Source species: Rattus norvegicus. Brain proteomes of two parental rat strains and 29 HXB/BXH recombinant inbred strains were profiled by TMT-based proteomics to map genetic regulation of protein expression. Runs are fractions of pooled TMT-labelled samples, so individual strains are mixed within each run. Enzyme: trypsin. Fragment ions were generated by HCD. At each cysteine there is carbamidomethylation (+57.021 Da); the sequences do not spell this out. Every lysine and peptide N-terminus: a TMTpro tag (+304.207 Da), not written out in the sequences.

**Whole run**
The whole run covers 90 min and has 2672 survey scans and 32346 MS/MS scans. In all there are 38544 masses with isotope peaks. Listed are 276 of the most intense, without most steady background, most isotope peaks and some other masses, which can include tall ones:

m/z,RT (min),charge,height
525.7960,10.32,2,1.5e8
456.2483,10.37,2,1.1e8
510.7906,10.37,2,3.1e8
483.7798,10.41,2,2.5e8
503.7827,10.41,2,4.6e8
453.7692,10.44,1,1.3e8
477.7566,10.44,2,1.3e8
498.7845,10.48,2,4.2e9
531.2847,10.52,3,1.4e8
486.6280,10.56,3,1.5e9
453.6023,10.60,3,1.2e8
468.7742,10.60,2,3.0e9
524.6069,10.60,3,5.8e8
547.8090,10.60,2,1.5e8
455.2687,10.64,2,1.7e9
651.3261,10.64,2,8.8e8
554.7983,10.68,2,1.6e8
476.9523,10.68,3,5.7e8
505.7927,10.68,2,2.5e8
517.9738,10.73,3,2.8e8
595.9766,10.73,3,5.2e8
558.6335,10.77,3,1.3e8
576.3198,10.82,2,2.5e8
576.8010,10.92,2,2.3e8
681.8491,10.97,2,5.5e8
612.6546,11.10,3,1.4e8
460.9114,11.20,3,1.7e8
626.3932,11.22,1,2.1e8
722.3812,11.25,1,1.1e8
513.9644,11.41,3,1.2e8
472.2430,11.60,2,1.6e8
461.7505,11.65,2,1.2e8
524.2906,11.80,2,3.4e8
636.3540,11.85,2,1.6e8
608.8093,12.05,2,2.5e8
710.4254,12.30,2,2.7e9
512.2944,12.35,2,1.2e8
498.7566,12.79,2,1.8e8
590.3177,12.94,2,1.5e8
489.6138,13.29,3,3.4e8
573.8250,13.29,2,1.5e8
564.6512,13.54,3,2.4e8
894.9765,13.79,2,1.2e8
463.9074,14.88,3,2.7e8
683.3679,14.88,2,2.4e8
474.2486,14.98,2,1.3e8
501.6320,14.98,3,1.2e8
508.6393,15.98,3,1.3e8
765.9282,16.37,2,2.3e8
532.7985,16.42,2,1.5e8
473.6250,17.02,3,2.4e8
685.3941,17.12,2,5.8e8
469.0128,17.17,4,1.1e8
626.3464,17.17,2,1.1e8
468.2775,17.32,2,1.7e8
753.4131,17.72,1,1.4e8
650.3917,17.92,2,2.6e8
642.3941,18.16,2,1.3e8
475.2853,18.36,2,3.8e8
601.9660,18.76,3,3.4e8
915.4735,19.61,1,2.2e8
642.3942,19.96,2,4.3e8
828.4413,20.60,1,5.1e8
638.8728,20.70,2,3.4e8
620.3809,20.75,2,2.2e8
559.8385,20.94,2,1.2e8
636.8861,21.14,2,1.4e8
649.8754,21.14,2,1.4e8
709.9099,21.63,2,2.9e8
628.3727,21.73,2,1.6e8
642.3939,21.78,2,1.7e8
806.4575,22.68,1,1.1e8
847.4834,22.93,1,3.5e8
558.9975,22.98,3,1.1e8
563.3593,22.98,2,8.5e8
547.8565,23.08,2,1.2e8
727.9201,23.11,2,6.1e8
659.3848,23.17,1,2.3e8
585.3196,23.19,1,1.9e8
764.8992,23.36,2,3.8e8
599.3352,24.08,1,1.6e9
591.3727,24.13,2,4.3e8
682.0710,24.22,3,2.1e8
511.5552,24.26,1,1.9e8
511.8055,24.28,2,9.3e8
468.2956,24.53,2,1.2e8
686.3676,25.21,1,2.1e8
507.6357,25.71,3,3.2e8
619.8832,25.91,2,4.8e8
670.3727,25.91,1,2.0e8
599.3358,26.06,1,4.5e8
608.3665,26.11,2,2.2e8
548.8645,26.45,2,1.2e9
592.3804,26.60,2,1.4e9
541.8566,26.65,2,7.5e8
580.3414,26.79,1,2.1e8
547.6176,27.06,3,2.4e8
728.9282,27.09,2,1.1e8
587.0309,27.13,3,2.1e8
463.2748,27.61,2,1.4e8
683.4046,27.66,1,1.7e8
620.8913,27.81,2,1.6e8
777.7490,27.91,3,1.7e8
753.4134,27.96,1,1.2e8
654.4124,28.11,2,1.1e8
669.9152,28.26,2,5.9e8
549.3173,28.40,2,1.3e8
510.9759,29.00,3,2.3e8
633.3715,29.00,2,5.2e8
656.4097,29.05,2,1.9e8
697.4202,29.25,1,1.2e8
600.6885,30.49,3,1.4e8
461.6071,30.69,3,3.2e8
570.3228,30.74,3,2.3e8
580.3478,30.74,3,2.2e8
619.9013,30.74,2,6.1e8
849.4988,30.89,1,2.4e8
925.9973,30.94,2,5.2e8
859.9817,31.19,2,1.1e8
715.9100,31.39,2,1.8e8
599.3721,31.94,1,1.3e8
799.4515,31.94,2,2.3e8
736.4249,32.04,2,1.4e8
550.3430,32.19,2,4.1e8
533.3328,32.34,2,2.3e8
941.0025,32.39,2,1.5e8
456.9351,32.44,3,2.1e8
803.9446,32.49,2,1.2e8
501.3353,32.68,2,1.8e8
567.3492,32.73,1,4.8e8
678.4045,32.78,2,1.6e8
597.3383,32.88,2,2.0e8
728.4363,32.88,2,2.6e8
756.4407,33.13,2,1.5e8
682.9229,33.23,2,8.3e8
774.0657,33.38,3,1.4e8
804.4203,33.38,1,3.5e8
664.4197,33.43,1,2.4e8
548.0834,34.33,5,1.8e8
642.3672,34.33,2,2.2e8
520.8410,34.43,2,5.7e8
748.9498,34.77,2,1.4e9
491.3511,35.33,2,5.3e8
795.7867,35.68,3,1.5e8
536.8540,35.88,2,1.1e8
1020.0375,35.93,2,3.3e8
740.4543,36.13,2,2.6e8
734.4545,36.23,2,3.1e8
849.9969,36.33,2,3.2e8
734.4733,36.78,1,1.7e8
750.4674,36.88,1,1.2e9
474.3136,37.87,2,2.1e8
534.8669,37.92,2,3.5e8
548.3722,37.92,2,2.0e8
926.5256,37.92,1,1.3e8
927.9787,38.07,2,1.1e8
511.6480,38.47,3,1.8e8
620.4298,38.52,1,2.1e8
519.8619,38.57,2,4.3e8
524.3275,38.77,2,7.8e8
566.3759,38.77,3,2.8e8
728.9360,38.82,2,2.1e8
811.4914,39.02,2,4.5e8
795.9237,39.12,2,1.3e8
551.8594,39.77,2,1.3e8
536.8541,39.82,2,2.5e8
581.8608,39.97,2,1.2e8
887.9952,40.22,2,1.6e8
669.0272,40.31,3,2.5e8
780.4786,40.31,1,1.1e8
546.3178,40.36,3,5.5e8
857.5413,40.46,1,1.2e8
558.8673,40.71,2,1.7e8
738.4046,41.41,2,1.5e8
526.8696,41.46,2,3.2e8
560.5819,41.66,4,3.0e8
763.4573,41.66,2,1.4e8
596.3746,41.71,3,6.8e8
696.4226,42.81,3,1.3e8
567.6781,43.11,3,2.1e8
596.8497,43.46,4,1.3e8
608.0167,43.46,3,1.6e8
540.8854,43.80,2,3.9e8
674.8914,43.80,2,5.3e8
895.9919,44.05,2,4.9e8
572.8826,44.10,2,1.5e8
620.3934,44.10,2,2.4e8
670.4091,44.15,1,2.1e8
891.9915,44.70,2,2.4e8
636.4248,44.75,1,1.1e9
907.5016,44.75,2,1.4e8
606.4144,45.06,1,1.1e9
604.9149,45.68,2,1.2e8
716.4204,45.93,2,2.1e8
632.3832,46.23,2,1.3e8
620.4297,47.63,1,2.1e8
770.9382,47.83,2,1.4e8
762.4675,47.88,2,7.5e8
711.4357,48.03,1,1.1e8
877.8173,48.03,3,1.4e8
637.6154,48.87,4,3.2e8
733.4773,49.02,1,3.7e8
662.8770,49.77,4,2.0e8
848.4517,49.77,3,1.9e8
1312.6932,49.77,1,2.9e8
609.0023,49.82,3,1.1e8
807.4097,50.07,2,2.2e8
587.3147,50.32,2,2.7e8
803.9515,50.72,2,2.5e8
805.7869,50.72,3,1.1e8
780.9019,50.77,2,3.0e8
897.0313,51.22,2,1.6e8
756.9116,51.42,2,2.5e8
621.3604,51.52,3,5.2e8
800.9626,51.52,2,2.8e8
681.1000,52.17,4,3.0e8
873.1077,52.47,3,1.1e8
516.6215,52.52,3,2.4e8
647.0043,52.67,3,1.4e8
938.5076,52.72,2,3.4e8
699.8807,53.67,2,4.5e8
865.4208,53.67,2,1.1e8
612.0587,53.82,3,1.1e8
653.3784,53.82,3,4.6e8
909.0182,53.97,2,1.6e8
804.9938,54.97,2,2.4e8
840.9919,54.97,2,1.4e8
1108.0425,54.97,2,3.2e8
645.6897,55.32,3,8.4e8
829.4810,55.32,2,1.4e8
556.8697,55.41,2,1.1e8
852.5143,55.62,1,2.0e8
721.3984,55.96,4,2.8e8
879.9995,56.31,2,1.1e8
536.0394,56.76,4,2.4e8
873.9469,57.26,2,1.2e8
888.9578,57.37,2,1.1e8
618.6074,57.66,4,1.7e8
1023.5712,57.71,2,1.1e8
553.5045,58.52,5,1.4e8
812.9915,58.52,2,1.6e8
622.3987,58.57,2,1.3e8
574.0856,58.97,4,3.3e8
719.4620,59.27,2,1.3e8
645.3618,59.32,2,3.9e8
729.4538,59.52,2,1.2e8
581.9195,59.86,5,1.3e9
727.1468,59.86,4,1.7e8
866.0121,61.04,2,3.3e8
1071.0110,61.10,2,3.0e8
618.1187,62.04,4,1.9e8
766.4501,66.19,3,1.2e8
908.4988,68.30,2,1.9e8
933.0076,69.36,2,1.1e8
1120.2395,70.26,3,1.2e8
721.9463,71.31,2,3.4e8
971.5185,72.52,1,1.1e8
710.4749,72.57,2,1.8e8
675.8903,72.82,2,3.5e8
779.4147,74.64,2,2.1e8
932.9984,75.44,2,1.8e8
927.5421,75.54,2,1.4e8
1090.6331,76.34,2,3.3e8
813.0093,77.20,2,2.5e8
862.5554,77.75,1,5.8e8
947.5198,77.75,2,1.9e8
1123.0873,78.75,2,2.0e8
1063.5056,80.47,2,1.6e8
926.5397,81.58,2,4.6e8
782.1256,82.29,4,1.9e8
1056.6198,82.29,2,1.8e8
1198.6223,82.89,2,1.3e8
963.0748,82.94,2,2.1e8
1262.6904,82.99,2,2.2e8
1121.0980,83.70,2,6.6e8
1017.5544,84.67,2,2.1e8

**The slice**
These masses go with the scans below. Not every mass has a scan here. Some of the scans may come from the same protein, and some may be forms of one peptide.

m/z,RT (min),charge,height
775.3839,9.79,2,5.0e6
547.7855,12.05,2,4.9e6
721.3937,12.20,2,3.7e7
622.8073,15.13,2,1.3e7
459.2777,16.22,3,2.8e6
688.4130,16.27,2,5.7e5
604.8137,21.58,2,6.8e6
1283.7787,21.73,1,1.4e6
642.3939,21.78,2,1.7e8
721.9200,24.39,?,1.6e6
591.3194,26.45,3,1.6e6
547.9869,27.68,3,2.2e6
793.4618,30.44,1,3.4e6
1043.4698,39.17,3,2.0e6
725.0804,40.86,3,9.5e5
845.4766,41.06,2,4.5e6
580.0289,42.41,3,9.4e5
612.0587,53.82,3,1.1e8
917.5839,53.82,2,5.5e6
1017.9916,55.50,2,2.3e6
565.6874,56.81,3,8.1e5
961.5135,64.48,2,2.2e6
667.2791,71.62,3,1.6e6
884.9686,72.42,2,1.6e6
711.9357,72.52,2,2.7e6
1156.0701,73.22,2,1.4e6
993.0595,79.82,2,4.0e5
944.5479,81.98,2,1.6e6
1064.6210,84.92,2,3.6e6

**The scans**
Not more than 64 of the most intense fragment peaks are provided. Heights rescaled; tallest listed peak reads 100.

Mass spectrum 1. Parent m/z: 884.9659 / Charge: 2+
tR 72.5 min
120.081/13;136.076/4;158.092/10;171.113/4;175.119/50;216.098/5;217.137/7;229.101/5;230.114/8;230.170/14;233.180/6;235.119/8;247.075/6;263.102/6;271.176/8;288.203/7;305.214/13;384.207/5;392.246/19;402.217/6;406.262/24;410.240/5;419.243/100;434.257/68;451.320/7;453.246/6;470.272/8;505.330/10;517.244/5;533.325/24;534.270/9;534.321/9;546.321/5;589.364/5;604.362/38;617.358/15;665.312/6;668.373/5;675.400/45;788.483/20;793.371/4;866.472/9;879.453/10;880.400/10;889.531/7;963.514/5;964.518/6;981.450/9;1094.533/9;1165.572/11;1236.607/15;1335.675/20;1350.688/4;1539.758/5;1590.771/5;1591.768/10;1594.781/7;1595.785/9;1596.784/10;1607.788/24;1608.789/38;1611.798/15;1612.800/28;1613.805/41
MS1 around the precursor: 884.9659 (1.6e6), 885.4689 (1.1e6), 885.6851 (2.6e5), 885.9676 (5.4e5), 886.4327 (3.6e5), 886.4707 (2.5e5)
Suggested sequence: EVAALTSQMDMLR (confident)
From: CAP-Gly domain-containing linker protein 2 (Clip2, O55156)
Peak annotations: y1-NH3 = 158.092, internal-VA = 171.113, y1 = 175.119, internal-SQ = 216.098, internal-MD = 247.075, y2-NH3 = 271.176, y2 = 288.203, intact tag = 305.214, y3-NH3 = 402.217, a1 = 406.262, y3 = 419.243, b1 = 434.257, a2 = 505.330, y4-NH3 = 517.244, b2 = 533.325, y4 = 534.270, b3 = 604.362, y5 = 665.312, b4 = 675.400, b5 = 788.483, y6 = 793.371, y7 = 880.400, b6 = 889.531, y8 = 981.450, y9 = 1094.533, y10 = 1165.572, y11 = 1236.607, y12 = 1335.675, b10 = 1350.688

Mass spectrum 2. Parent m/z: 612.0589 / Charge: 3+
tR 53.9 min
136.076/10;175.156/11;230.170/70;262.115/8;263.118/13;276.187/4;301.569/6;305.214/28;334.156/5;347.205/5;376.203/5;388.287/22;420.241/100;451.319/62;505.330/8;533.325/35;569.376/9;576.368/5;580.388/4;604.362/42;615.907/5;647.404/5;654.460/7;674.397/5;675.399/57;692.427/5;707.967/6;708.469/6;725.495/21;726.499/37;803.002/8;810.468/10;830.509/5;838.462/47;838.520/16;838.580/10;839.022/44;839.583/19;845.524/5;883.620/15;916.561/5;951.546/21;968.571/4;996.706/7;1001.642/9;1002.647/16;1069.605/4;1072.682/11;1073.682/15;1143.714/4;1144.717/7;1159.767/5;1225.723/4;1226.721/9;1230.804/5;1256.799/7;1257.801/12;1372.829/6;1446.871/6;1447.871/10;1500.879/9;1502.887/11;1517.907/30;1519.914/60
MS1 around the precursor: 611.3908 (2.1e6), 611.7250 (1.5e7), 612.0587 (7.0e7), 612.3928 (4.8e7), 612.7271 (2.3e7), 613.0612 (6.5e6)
Suggested sequence: DIAAYIKK (confident)
From: Dynein light chain 2, cytoplasmic (Dynll2, Q78P75)
Peak annotations: Y immonium = 136.076, intact tag = 305.214, b1 = 420.241, y1 = 451.319, a2 = 505.330, b2 = 533.325, a3 = 576.368, y4^2+ = 580.388, b3 = 604.362, y5^2+ = 615.907, a4 = 647.404, b4 = 675.399, b7^2+ = 692.427, y7^2+ = 707.967, y7^2+ M+1 = 708.469, a5 = 810.468, b5 = 838.462, y2 = 883.620, b6 = 951.546, y3 = 996.706, y4 = 1159.767, y5 = 1230.804

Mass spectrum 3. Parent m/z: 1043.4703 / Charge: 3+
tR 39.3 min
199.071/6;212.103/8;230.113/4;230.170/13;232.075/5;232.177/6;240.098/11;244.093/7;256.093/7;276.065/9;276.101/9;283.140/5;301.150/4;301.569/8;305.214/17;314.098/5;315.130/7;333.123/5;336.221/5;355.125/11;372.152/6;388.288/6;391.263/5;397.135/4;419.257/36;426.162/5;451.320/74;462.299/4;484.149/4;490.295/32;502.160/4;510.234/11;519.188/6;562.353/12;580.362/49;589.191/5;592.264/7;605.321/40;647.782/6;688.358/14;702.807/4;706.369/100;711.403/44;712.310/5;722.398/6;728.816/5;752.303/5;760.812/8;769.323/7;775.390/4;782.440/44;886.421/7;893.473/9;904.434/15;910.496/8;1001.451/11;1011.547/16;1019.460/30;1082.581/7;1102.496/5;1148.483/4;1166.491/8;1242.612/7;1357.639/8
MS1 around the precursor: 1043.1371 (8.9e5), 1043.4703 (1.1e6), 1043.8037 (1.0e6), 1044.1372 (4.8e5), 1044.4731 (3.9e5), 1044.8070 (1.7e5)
Suggested sequence: NADM[Oxidation]SEDM[Oxidation]QQDAVDCATQAMEK (probable)
From: Dynein light chain 2, cytoplasmic (Dynll2, Q78P75)
Peak annotations: internal-TQ-H2O = 212.103, internal-TQ = 230.113, internal-CA = 232.075, internal-QD = 244.093, internal-DC = 276.065, internal-M[Oxidation]Q = 276.101, internal-ATQ-H2O = 283.140, internal-ATQ = 301.150, intact tag = 305.214, internal-QDA = 315.130, internal-CAT = 333.123, internal-QQD = 372.152, a1 = 391.263, b1 = 419.257, y1 = 451.320, a2 = 462.299, b2 = 490.295, internal-DM[Oxidation]QQ = 519.188, y2-H2O = 562.353, y2 = 580.362, b3 = 605.321, b4-CH4SO = 688.358, y3 = 711.403, b5-CH4SO = 775.390, y4 = 782.440, y5-NH3 = 893.473, b6-CH4SO = 904.434, y5 = 910.496, y6 = 1011.547, b7-CH4SO = 1019.460, y7 = 1082.581, b8-CH4SO = 1166.491, y8 = 1242.612, y9 = 1357.639

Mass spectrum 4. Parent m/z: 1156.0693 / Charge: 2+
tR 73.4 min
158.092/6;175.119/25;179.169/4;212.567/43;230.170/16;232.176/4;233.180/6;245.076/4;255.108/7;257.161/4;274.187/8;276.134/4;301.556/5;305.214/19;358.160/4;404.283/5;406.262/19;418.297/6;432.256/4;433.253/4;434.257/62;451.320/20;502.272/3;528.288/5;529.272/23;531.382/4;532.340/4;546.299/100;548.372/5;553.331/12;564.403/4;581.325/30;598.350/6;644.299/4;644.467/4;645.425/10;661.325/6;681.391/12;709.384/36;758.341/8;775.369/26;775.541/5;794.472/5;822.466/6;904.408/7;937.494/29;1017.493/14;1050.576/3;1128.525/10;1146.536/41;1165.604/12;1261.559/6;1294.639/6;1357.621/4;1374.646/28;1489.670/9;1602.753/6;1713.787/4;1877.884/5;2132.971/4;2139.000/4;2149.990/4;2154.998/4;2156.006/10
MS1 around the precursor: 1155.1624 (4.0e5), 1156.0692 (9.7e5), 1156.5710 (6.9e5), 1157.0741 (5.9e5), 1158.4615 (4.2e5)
Suggested sequence: EFQLDLDEIENDNGTVR (confident)
From: Cytoskeleton-associated protein 5 (Ckap5, A0A8I6ALB1)
Peak annotations: y1-NH3 = 158.092, y1 = 175.119, internal-DE = 245.076, y2-NH3 = 257.161, y2 = 274.187, internal-FQ = 276.134, intact tag = 305.214, internal-LDE = 358.160, a1 = 406.262, y4 = 432.256, b1 = 434.257, y5-H2O = 528.288, y5-NH3 = 529.272, y5 = 546.299, a2 = 553.331, b2 = 581.325, y6-NH3 = 644.299, y6 = 661.325, a3 = 681.391, b3 = 709.384, y7-NH3 = 758.341, y7 = 775.369, a4 = 794.472, b4 = 822.466, y8 = 904.408, b5 = 937.494, y9 = 1017.493, b6 = 1050.576, y10-H2O = 1128.525, y10 = 1146.536, b7 = 1165.604, y11 = 1261.559, b8 = 1294.639, y12-NH3 = 1357.621, y12 = 1374.646, y13 = 1489.670, y14 = 1602.753, y15-NH3 = 1713.787, y16 = 1877.884

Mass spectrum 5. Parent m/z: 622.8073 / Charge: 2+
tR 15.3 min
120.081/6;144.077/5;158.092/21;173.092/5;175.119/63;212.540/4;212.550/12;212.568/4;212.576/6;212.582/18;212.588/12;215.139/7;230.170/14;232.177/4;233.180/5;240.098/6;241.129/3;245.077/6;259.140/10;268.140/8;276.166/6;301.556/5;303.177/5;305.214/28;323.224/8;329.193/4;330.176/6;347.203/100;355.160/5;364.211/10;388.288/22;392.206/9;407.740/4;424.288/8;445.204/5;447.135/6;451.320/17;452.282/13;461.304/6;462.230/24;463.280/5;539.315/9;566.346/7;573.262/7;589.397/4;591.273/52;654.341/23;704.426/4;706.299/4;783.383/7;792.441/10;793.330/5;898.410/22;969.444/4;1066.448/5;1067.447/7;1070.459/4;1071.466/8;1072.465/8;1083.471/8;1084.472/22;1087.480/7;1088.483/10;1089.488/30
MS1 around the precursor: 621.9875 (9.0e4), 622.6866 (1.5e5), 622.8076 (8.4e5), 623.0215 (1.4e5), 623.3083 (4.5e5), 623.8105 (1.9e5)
Suggested sequence: FSDEDATR (confident)
From: Double cortin and calcium/calmodulin-dependent protein kinase-like 1, isoform CRA_a (Dcamkl1, A6JVF5)
Peak annotations: F immonium = 120.081, y1-NH3 = 158.092, internal-AT = 173.092, y1 = 175.119, internal-DE = 245.077, y2-NH3 = 259.140, y2 = 276.166, intact tag = 305.214, y3-H2O = 329.193, y3-NH3 = 330.176, y3 = 347.203, a1 = 424.288, y4-NH3 = 445.204, internal-SDED = 447.135, b1 = 452.282, y4 = 462.230, b2 = 539.315, y5-H2O = 573.262, y5 = 591.273, b3 = 654.341, y6 = 706.299, b4 = 783.383, y7 = 793.330, b5 = 898.410, b6 = 969.444

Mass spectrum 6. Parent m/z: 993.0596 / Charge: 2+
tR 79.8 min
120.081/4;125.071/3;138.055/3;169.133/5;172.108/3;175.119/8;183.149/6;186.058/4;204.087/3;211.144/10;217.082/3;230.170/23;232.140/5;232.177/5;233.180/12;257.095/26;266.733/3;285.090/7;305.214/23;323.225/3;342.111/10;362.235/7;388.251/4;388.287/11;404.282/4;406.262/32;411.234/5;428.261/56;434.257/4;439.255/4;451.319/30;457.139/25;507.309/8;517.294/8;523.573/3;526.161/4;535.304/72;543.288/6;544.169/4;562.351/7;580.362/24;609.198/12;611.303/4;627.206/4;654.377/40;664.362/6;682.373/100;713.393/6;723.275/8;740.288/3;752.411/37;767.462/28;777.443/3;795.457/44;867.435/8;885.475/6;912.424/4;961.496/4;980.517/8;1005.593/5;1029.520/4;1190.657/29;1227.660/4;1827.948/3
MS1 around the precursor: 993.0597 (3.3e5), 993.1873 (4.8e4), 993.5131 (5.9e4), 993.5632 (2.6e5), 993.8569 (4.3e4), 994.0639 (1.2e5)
Suggested sequence: TEFIPLLDGDEK (confident)
From: Microtubule-associated protein 4 (Map4, Q5M7W5)
Peak annotations: F immonium = 120.081, internal-IP-CO = 183.149, internal-IP = 211.144, intact tag = 305.214, b1 = 406.262, internal-PLLD = 439.255, y1 = 451.319, a2 = 507.309, b2-H2O = 517.294, b2 = 535.304, y2-H2O = 562.351, y2 = 580.362, internal-PLLDGD = 611.303, a3 = 654.377, b3-H2O = 664.362, b3 = 682.373, y4 = 752.411, a4 = 767.462, b4-H2O = 777.443, b4 = 795.457, y5 = 867.435, y6 = 980.517, b6 = 1005.593, y8 = 1190.657

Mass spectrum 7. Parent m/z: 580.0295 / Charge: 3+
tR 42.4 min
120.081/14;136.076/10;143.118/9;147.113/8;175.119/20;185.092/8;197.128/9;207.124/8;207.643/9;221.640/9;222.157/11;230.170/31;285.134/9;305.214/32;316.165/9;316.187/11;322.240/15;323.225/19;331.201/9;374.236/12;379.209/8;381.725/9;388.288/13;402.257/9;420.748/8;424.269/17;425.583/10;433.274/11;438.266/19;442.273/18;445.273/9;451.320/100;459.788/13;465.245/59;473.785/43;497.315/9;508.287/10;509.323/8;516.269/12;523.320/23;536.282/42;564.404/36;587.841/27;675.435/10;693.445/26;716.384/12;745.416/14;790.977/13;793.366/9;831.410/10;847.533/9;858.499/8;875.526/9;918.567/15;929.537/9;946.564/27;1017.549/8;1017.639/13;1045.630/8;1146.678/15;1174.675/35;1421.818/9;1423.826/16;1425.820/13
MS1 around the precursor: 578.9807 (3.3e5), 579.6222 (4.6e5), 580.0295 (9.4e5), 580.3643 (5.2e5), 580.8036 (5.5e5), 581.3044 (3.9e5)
Suggested sequence: RAETLAVEIK (confident)
From: Intraflagellar transport 74 homolog (Chlamydomonas) (Ift74, F7FIM8)
Peak annotations: intact tag = 305.214, b3^2+ = 331.201, b4^2+ = 381.725, b5^2+ = 438.266, y1 = 451.320, b6^2+ = 473.785, b7^2+ = 523.320, y2 = 564.404, b8^2+ = 587.841, y3-H2O = 675.435, y3 = 693.445, b4-NH3 = 745.416, a5 = 847.533, b5-NH3 = 858.499, b5 = 875.526, a6 = 918.567, b6-NH3 = 929.537, b6 = 946.564, a7 = 1017.639, b7 = 1045.630, a8 = 1146.678, b8 = 1174.675

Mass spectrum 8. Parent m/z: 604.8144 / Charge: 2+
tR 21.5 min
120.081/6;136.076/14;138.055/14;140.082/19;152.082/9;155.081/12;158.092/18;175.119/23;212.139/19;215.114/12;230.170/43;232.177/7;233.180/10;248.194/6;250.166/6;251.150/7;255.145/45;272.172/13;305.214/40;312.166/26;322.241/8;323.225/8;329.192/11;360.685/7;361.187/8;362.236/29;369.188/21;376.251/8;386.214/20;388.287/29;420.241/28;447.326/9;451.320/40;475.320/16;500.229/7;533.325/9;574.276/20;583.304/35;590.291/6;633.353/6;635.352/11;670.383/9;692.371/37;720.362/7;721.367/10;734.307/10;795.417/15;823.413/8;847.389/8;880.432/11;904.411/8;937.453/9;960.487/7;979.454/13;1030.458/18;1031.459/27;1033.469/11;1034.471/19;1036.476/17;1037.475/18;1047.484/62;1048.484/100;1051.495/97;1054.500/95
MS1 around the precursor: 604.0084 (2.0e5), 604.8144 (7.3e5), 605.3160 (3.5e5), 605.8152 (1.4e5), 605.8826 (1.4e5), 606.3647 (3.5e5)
Suggested sequence: GLCGMGGPR (confident)
From: Putative hydrolase DDAH2 (Ddah2, Q6MG60)
Peak annotations: y1-NH3 = 158.092, y1 = 175.119, y2-NH3 = 255.145, y2 = 272.172, intact tag = 305.214, y3-NH3 = 312.166, y3 = 329.192, b1 = 362.236, y4-NH3 = 369.188, y4 = 386.214, a2 = 447.326, b2 = 475.320, y5-NH3 = 500.229, y6 = 574.276, b3 = 635.352, b4 = 692.371, y7 = 734.307, a5 = 795.417, b5 = 823.413, y8 = 847.389, b6 = 880.432, b7 = 937.453

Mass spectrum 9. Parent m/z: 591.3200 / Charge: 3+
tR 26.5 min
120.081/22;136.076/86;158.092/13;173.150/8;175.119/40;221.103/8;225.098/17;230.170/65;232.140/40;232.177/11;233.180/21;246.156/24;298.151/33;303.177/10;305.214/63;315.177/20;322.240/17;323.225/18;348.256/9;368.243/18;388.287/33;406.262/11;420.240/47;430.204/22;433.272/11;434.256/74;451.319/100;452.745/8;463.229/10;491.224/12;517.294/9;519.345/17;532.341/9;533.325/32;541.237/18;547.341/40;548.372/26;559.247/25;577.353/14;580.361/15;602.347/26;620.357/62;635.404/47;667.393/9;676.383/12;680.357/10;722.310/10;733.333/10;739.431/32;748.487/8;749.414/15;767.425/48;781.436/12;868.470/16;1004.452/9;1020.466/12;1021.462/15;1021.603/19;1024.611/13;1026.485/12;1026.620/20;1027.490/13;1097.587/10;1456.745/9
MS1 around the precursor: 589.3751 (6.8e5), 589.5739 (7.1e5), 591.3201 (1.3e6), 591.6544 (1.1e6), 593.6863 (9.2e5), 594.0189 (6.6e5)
Suggested sequence: DLSFHSNSEK (confident)
From: Immunoglobulin-like domain containing receptor 2 (Ildr2, D3ZGJ1)
Peak annotations: F immonium = 120.081, intact tag = 305.214, b1 = 420.240, y1 = 451.319, b5^2+ = 452.745, b2 = 533.325, y2 = 580.361, b3-H2O = 602.347, b3 = 620.357, y3 = 667.393, a4 = 739.431, b4-H2O = 749.414, b4 = 767.425, y4 = 781.436, y5 = 868.470

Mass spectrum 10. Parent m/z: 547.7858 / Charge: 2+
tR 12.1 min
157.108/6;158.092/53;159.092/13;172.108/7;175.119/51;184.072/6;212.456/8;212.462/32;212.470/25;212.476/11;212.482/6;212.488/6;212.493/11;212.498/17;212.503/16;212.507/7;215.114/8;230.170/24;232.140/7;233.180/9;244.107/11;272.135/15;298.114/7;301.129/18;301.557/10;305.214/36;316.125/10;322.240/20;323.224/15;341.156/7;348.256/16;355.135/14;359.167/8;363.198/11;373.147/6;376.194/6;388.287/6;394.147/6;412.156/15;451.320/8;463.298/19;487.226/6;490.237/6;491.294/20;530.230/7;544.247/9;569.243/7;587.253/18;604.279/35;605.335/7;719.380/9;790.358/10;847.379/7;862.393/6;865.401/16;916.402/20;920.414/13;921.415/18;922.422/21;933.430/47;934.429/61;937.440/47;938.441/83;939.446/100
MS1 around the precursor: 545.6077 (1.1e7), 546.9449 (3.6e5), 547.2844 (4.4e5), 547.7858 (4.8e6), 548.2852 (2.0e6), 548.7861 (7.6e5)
Suggested sequence: WGGGGSGGR (confident)
From: PNMA family member 8B (Pnma8b, D3ZQN3)
Peak annotations: y1-H2O = 157.108, y1-NH3 = 158.092, W immonium = 159.092, y1 = 175.119, y2-NH3 = 215.114, y2 = 232.140, y3-NH3 = 272.135, intact tag = 305.214, y4-NH3 = 359.167, y4 = 376.194, a1 = 463.298, y6 = 490.237, b1 = 491.294, y7-NH3 = 530.230, y8-NH3 = 587.253, y8 = 604.279, b3 = 605.335, b5 = 719.380

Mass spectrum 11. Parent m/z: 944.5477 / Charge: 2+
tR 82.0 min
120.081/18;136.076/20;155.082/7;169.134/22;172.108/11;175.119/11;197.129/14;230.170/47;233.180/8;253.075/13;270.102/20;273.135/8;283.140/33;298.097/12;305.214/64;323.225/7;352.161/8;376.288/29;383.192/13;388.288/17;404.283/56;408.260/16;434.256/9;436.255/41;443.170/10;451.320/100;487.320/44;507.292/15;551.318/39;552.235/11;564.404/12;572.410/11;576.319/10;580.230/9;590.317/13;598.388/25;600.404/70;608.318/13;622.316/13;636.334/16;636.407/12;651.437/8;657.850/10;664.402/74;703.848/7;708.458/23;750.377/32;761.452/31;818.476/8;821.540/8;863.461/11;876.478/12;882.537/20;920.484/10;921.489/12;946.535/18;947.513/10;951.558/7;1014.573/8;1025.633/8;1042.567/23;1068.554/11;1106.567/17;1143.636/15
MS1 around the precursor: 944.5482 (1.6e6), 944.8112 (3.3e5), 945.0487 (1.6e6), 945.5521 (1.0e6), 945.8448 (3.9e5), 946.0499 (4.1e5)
Suggested sequence: MAENLGFLGSLK (confident)
From: Succinate--CoA ligase [GDP-forming] subunit beta, mitochondrial (Suclg2, A0A8I6AHY6)
Peak annotations: F immonium = 120.081, intact tag = 305.214, a1 = 408.260, b1 = 436.255, y1 = 451.320, b2 = 507.292, y2 = 564.404, b3 = 636.334, y3 = 651.437, y4 = 708.458, b4 = 750.377, y5 = 821.540, b5 = 863.461, b6 = 920.484, y7 = 1025.633

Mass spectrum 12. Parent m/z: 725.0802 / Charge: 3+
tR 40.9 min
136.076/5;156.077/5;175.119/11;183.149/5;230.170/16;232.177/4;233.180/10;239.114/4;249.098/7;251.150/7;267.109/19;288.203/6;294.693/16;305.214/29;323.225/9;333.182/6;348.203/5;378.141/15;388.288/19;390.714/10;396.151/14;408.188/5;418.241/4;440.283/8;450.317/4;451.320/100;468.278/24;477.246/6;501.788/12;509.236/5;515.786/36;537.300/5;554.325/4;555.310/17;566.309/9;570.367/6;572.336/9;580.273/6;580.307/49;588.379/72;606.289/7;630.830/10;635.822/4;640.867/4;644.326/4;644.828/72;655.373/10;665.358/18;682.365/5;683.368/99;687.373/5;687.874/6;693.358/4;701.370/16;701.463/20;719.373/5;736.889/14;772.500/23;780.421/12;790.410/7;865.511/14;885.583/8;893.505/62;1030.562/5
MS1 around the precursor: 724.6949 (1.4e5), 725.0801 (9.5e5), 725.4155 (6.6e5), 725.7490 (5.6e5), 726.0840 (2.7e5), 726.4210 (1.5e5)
Suggested sequence: YSQPLHEEIALHK (confident)
From: mitogen-activated protein kinase kinase kinase (Map3k5, A0A8I6AEL0)
Peak annotations: Y immonium = 136.076, internal-HE-CO = 239.114, internal-HE-H2O = 249.098, internal-LH = 251.150, internal-HE = 267.109, y2^2+ = 294.693, intact tag = 305.214, internal-PLH = 348.203, internal-HEE-H2O = 378.141, internal-HEE = 396.151, a1 = 440.283, y1 = 451.320, b1 = 468.278, internal-PLHE = 477.246, internal-LHEE = 509.236, b6^2+ = 515.786, b2-H2O = 537.300, b2 = 555.310, y2-H2O = 570.367, y7^2+ = 572.336, b7^2+ = 580.307, y2 = 588.379, internal-PLHEE = 606.289, b8-H2O^2+ = 635.822, y8^2+ = 640.867, b8^2+ = 644.828, a3 = 655.373, b3-H2O = 665.358, b3 = 683.368, b9^2+ = 701.370, y3 = 701.463, internal-PLHEEI = 719.373, b10^2+ = 736.889, y4 = 772.500, b4 = 780.421, a5 = 865.511, y5 = 885.583, b5 = 893.505, b6 = 1030.562

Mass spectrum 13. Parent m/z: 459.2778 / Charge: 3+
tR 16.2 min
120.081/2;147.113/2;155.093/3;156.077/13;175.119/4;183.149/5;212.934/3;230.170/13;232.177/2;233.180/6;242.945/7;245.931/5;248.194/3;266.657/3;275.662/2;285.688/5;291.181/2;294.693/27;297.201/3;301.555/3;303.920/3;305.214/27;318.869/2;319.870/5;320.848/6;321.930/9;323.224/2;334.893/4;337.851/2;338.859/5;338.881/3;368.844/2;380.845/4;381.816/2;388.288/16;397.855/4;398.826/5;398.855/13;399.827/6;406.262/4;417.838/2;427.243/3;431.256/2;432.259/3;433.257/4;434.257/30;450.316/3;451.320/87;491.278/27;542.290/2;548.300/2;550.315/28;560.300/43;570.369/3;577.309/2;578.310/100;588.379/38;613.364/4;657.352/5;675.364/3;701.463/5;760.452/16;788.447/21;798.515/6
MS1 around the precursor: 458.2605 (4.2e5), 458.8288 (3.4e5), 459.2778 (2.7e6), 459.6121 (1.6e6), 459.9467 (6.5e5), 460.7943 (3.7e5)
Suggested sequence: EGSPLHK (confident)
From: CAP-Gly domain-containing linker protein 2 (Clip2, O55156)
Peak annotations: y2^2+ = 294.693, intact tag = 305.214, a1 = 406.262, b1 = 434.257, y1 = 451.320, b2 = 491.278, a3 = 550.315, b3-H2O = 560.300, y2-H2O = 570.369, b3 = 578.310, y2 = 588.379, b4-H2O = 657.352, b4 = 675.364, y3 = 701.463, a5 = 760.452, b5 = 788.447, y4 = 798.515

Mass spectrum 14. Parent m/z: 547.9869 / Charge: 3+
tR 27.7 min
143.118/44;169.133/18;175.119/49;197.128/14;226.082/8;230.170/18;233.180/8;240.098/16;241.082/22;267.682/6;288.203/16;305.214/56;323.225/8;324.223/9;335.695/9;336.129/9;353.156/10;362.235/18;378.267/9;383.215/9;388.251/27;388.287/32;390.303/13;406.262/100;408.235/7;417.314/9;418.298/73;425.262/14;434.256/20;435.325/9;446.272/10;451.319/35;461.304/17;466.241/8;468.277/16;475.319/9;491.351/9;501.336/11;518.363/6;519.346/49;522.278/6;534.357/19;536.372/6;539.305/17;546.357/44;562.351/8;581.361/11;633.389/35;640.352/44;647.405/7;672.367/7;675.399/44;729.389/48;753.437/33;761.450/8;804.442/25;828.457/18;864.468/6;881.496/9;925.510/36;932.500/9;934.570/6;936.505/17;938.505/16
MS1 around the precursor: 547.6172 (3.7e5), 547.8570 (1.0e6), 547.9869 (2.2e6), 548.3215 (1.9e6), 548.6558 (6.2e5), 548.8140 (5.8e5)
Suggested sequence: TLNQQLTNHIR (probable)
From: Dynamin-2 (Dnm2, P39052)
Peak annotations: y1 = 175.119, y2 = 288.203, intact tag = 305.214, internal-TNH = 353.156, a1 = 378.267, b1 = 406.262, y3-NH3 = 408.235, y3 = 425.262, internal-LTNH = 466.241, a2 = 491.351, b2-H2O = 501.336, b2 = 519.346, y4-NH3 = 522.278, y4 = 539.305, b3 = 633.389, y5 = 640.352, y6 = 753.437, b4 = 761.450, y7-NH3 = 864.468, y7 = 881.496

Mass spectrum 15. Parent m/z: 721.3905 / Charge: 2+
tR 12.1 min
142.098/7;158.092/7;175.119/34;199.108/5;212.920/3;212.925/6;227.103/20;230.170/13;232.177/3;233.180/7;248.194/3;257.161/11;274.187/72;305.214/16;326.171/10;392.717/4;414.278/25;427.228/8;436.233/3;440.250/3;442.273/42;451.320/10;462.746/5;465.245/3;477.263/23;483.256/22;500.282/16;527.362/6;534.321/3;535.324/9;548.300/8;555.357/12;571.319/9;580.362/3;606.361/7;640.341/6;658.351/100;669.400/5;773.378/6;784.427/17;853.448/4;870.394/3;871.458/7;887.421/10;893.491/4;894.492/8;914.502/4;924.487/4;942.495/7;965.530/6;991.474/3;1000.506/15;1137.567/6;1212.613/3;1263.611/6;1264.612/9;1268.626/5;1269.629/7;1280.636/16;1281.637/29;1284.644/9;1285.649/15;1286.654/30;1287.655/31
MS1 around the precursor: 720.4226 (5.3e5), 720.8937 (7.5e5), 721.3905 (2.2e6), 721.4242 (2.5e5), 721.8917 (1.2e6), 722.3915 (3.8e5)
Suggested sequence: HINDSAPEVR (confident)
From: Cytoskeleton-associated protein 5 (Ckap5, A0A8I6ALB1)
Peak annotations: y1-NH3 = 158.092, y1 = 175.119, internal-PE-CO = 199.108, internal-PE = 227.103, y2-NH3 = 257.161, y2 = 274.187, intact tag = 305.214, internal-PEV = 326.171, a1 = 414.278, b5-H2O^2+ = 427.228, b5^2+ = 436.233, b1 = 442.273, b6-H2O^2+ = 462.746, y4-NH3 = 483.256, y4 = 500.282, a2 = 527.362, b2 = 555.357, y5 = 571.319, y6-H2O = 640.341, y6 = 658.351, b3 = 669.400, y7 = 773.378, b4 = 784.427, b5-H2O = 853.448, y8-NH3 = 870.394, b5 = 871.458, y8 = 887.421, a6 = 914.502, b6-H2O = 924.487, b6 = 942.495, y9 = 1000.506

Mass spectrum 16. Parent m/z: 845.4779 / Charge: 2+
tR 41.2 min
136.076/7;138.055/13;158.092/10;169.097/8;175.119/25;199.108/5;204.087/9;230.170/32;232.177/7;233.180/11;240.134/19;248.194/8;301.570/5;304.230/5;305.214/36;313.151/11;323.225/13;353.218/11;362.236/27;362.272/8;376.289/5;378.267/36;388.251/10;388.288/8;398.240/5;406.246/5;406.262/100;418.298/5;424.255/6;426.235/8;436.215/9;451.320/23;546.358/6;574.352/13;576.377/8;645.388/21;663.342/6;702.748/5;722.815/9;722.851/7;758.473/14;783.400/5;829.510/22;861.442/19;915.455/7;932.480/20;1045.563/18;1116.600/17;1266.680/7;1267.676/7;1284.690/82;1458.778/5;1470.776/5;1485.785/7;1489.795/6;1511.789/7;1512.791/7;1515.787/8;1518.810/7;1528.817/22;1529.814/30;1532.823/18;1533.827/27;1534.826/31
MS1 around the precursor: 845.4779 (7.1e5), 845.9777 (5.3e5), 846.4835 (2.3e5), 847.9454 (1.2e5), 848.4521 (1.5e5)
Suggested sequence: TPAALAPTNLSSSR (confident)
From: Serine/arginine repetitive matrix 2 (Srrm2, A0A8I6A2Y2)
Peak annotations: y1-NH3 = 158.092, internal-PA = 169.097, y1 = 175.119, internal-PT = 199.108, internal-PAA = 240.134, intact tag = 305.214, internal-PTN = 313.151, internal-PAAL = 353.218, a1 = 378.267, b1 = 406.262, internal-PAALA = 424.255, internal-PTNL = 426.235, y4 = 436.215, a3 = 546.358, b3 = 574.352, b4 = 645.388, y6 = 663.342, b5 = 758.473, b6 = 829.510, y8 = 861.442, y9-NH3 = 915.455, y9 = 932.480, y10 = 1045.563, y11 = 1116.600, y13-H2O = 1266.680, y13-H2O M+1 = 1267.676, y13 = 1284.690

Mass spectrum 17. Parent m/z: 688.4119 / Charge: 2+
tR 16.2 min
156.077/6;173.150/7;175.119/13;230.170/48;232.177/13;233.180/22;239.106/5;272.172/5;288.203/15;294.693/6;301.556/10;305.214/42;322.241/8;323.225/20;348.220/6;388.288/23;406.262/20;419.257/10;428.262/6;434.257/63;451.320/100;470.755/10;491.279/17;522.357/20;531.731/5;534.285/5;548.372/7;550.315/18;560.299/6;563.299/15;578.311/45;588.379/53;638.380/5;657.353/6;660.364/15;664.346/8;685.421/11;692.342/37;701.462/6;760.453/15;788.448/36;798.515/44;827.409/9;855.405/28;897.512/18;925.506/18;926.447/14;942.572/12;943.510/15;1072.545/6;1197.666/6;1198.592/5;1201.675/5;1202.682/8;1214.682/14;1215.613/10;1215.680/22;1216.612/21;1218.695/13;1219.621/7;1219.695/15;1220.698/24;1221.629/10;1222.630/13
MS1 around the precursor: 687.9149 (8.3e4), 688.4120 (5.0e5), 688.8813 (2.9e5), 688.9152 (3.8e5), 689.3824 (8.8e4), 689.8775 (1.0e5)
The same neutral mass as scan 13, in a different charge state and at about the same time. Shared peaks include that scan's b1, b2, b3, b5, y1, y2, y3 and y4.
Suggested sequence: EGSPLHK (confident)
From: CAP-Gly domain-containing linker protein 2 (Clip2, O55156)
Peak annotations: intact tag = 305.214, a1 = 406.262, b1 = 434.257, y1 = 451.320, b2 = 491.279, a3 = 550.315, b3-H2O = 560.299, b3 = 578.311, y2 = 588.379, b4-H2O = 657.353, y3 = 701.462, a5 = 760.453, b5 = 788.448, y4 = 798.515, a6 = 897.512, b6 = 925.506, y6 = 942.572

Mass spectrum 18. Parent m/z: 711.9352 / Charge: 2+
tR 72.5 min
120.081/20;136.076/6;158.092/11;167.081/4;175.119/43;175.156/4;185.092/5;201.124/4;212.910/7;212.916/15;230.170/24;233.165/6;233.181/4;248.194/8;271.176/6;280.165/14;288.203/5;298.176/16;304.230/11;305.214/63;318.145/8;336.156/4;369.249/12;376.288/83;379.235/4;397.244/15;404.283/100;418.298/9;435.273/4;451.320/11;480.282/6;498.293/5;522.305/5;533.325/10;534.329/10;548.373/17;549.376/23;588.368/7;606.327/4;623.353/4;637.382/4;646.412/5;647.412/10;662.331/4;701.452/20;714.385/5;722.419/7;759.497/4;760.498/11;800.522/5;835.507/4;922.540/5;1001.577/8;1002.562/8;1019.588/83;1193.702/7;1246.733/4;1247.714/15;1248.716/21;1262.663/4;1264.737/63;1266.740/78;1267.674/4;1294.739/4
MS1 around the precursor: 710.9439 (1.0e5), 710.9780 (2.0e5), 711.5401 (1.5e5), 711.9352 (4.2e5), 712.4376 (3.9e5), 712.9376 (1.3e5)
Suggested sequence: VPSLVTSFIR (confident)
From: Glutathione S-transferase omega (Gsto1, A6JHR8)
Peak annotations: F immonium = 120.081, y1-NH3 = 158.092, internal-PS-H2O = 167.081, y1 = 175.119, internal-PS = 185.092, internal-SL = 201.124, y2-NH3 = 271.176, internal-PSL-H2O = 280.165, y2 = 288.203, internal-PSL = 298.176, intact tag = 305.214, internal-TSF-H2O = 318.145, internal-TSF = 336.156, a1 = 376.288, internal-PSLV = 397.244, b1 = 404.283, y3 = 435.273, internal-PSLVT = 498.293, y4 = 522.305, b3 = 588.368, y5-NH3 = 606.327, y5 = 623.353, b4 = 701.452, y6 = 722.419, b5 = 800.522, y7 = 835.507, y8 = 922.540, y9-H2O = 1001.577, y9-NH3 = 1002.562, y9 = 1019.588

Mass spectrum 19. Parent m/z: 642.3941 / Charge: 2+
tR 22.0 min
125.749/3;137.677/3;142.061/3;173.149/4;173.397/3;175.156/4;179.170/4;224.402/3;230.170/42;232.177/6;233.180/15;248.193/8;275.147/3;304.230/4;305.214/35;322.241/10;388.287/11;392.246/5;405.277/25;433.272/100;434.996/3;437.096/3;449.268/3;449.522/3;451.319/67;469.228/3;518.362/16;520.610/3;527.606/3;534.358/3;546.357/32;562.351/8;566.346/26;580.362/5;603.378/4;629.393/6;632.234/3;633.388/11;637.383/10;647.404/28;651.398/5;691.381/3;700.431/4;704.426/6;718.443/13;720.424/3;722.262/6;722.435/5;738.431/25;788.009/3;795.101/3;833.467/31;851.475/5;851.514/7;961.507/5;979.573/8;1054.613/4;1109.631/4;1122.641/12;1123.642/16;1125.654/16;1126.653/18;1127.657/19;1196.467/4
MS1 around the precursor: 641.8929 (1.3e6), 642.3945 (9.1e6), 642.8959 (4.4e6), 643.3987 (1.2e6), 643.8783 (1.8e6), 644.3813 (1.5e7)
Suggested sequence: SGLAAEK (confident)
From: Cytoskeleton-associated protein 5 (Ckap5, A0A8I6ALB1)
Peak annotations: intact tag = 305.214, b1 = 392.246, b2 = 449.268, y1 = 451.319, a3 = 534.358, b3 = 562.351, y2 = 580.362, b4 = 633.388, y3 = 651.398, b5 = 704.426, y4 = 722.435, b6 = 833.467

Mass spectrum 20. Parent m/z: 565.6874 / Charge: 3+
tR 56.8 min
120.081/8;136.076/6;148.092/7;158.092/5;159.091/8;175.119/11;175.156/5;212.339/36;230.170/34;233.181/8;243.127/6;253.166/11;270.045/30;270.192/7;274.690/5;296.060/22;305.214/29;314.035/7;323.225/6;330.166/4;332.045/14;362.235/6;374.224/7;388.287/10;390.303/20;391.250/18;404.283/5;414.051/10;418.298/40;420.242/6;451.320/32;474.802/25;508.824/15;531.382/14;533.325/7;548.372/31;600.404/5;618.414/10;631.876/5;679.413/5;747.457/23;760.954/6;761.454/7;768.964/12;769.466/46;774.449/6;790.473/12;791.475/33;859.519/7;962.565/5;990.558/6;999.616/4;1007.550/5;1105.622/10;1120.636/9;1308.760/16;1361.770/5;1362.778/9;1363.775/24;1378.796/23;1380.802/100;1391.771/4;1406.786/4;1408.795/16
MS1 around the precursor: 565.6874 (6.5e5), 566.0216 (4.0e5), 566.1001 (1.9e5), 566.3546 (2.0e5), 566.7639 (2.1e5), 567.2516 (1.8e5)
Suggested sequence: IISELRMPK (confident)
From: Serine protease inhibitor A3K (Serpina3k, P05545)
Peak annotations: y2^2+ = 274.690, intact tag = 305.214, internal-ISE = 330.166, a1 = 390.303, b1 = 418.298, y1 = 451.320, y5^2+ = 474.802, b6^2+ = 508.824, b2 = 531.382, y2 = 548.372, b3-H2O = 600.404, b3 = 618.414, y3 = 679.413, b4 = 747.457, b6-NH3 = 999.616

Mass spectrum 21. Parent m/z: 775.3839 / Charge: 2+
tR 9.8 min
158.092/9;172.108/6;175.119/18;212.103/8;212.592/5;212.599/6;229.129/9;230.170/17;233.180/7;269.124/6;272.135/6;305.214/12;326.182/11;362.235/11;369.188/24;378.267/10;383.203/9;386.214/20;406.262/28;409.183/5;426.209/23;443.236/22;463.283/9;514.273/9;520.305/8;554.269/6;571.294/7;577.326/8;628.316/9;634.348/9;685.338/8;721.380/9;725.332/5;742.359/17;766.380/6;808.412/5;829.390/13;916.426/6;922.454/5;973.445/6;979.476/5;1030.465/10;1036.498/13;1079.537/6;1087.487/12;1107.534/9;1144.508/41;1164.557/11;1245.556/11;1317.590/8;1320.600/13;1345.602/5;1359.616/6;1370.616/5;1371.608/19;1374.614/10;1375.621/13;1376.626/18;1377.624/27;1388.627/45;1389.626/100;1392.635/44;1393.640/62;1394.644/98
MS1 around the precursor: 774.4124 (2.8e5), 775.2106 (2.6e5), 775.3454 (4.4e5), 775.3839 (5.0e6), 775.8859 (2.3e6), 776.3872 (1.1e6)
Suggested sequence: TGGGGSSGGGGAGPGGR (confident)
From: Protein PRRC2A (Prrc2a, Q6MG48)
Peak annotations: y1-NH3 = 158.092, y1 = 175.119, internal-GPG = 212.103, internal-GPGG = 269.124, y3-NH3 = 272.135, intact tag = 305.214, y4-NH3 = 369.188, a1 = 378.267, y4 = 386.214, b1 = 406.262, y5-NH3 = 426.209, y5 = 443.236, b2 = 463.283, y6 = 514.273, b3 = 520.305, y7-NH3 = 554.269, y7 = 571.294, b4 = 577.326, y8 = 628.316, b5 = 634.348, y9 = 685.338, b6 = 721.380, y10-NH3 = 725.332, y10 = 742.359, prec-H2O^2+ = 766.380, b7 = 808.412, y11 = 829.390, y12 = 916.426, b9 = 922.454, y13 = 973.445, b10 = 979.476, y14 = 1030.465, b11 = 1036.498, a12 = 1079.537, y15 = 1087.487, b12 = 1107.534, y16 = 1144.508, b13 = 1164.557

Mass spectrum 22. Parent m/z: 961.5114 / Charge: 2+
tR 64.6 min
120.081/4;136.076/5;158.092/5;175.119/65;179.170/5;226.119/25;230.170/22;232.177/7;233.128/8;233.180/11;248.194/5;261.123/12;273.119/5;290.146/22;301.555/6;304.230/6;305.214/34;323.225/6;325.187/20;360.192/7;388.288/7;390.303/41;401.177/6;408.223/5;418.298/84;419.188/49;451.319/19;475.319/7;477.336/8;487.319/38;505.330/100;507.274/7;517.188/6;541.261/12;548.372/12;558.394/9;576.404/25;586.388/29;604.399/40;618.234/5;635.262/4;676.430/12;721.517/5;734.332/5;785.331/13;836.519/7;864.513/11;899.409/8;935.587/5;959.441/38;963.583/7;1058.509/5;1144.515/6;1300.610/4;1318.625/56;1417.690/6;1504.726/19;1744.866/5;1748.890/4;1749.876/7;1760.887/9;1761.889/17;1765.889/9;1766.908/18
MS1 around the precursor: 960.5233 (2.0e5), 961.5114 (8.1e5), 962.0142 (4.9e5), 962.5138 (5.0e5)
Suggested sequence: LSVPYVPQVTDEDR (confident)
From: EFR3 homolog A (Efr3a, A0ABK0LXL3)
Peak annotations: Y immonium = 136.076, y1-NH3 = 158.092, y1 = 175.119, internal-PQ = 226.119, internal-PY-CO = 233.128, internal-PY = 261.123, y2-NH3 = 273.119, y2 = 290.146, intact tag = 305.214, internal-VPQ = 325.187, internal-VPY = 360.192, a1 = 390.303, y3-H2O = 401.177, b1 = 418.298, y3 = 419.188, a2 = 477.336, b2-H2O = 487.319, b2 = 505.330, y4-NH3 = 517.188, internal-PQVTD = 541.261, a3 = 576.404, b3-H2O = 586.388, b3 = 604.399, y5-NH3 = 618.234, y5 = 635.262, y6 = 734.332, a5 = 836.519, b5 = 864.513, a6 = 935.587, y8 = 959.441, b6 = 963.583, y9 = 1058.509, y11-H2O = 1300.610, y11 = 1318.625, y12 = 1417.690, y13 = 1504.726

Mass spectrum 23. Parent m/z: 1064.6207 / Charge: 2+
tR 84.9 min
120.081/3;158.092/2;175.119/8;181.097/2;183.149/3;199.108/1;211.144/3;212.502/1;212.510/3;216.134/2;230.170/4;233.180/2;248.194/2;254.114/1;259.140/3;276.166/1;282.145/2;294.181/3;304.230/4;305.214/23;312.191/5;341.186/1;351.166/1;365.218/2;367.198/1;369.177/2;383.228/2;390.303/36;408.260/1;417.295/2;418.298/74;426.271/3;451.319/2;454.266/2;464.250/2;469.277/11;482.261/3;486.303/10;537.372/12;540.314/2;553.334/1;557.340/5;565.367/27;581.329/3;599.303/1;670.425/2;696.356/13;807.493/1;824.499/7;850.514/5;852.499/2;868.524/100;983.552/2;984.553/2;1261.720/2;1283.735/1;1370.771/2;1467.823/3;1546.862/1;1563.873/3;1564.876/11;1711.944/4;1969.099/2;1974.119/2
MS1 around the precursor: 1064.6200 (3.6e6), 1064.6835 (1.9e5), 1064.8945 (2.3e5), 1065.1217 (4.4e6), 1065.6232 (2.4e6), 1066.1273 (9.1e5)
Suggested sequence: LFPPSSLVDPTLAPLTR (confident)
From: Regulating synaptic membrane exocytosis protein 1 (Rims1, Q9JIR4) (or a close relative)
Peak annotations: F immonium = 120.081, y1-NH3 = 158.092, y1 = 175.119, internal-PT-H2O = 181.097, internal-PL-CO = 183.149, internal-PT = 199.108, internal-PL = 211.144, y2-NH3 = 259.140, y2 = 276.166, internal-PPS = 282.145, internal-PTL-H2O = 294.181, intact tag = 305.214, internal-PTL = 312.191, internal-PPSS = 369.177, internal-PTLA = 383.228, a1 = 390.303, b1 = 418.298, y4-NH3 = 469.277, internal-PPSSL = 482.261, y4 = 486.303, a2 = 537.372, y5-NH3 = 540.314, y5 = 557.340, b2 = 565.367, internal-PPSSLV = 581.329, internal-PSSLVD = 599.303, y6 = 670.425, y8-H2O = 850.514, y8 = 868.524, y9 = 983.552, y9 M+1 = 984.553, y15 = 1563.873

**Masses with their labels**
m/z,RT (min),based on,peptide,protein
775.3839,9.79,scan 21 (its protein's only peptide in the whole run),TGGGGSSGGGGAGPGGR,Prrc2a (rests on one peptide)
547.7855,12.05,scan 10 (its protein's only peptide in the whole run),WGGGGSGGR,Pnma8b (rests on one peptide)
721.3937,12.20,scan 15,HINDSAPEVR,Ckap5
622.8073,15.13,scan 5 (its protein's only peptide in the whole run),FSDEDATR,Dcamkl1 (rests on one peptide)
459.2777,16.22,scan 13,EGSPLHK,Clip2
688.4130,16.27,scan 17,EGSPLHK,Clip2
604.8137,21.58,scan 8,GLCGMGGPR,Ddah2
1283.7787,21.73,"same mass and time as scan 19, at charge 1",SGLAAEK,Ckap5
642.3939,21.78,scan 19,SGLAAEK,Ckap5
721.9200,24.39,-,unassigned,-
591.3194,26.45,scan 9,DLSFHSNSEK,Ildr2
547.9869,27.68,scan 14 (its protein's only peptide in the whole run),TLNQQLTNHIR,Dnm2 (rests on one peptide)
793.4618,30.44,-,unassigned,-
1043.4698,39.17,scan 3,NADM[Oxidation]SEDM[Oxidation]QQDAVDCATQAMEK,Dynll2
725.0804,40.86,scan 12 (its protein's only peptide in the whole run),YSQPLHEEIALHK,Map3k5 (rests on one peptide)
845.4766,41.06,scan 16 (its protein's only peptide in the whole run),TPAALAPTNLSSSR,Srrm2 (rests on one peptide)
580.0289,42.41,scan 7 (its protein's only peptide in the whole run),RAETLAVEIK,Ift74 (rests on one peptide)
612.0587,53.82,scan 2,DIAAYIKK,Dynll2
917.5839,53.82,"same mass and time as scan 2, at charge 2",DIAAYIKK,Dynll2
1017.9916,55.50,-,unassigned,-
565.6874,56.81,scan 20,IISELRMPK,Serpina3k
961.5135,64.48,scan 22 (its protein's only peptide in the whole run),LSVPYVPQVTDEDR,Efr3a (rests on one peptide)
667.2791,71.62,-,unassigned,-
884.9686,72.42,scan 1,EVAALTSQMDMLR,Clip2
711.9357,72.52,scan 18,VPSLVTSFIR,Gsto1
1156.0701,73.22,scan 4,EFQLDLDEIENDNGTVR,Ckap5
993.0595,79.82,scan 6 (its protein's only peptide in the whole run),TEFIPLLDGDEK,Map4 (rests on one peptide)
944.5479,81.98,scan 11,MAENLGFLGSLK,Suclg2
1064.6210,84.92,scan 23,LFPPSSLVDPTLAPLTR,Rims1 (or a close relative)

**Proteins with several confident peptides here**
- Scans 1, 13 and 17: 2 peptides of CAP-Gly domain-containing linker protein 2 (Clip2, O55156). These scans cover residues 41-47 and 838-850 of its 1046 residues.
- Scans 2 and 3: 2 peptides of Dynein light chain 2, cytoplasmic (Dynll2, Q78P75). These scans cover residues 10-31 and 37-44 of its 89 residues.
- Scans 4, 15 and 19: 3 peptides of Cytoskeleton-associated protein 5 (Ckap5, A0A8I6ALB1). These scans cover residues 447-456, 505-511 and 1491-1507 of its 2040 residues.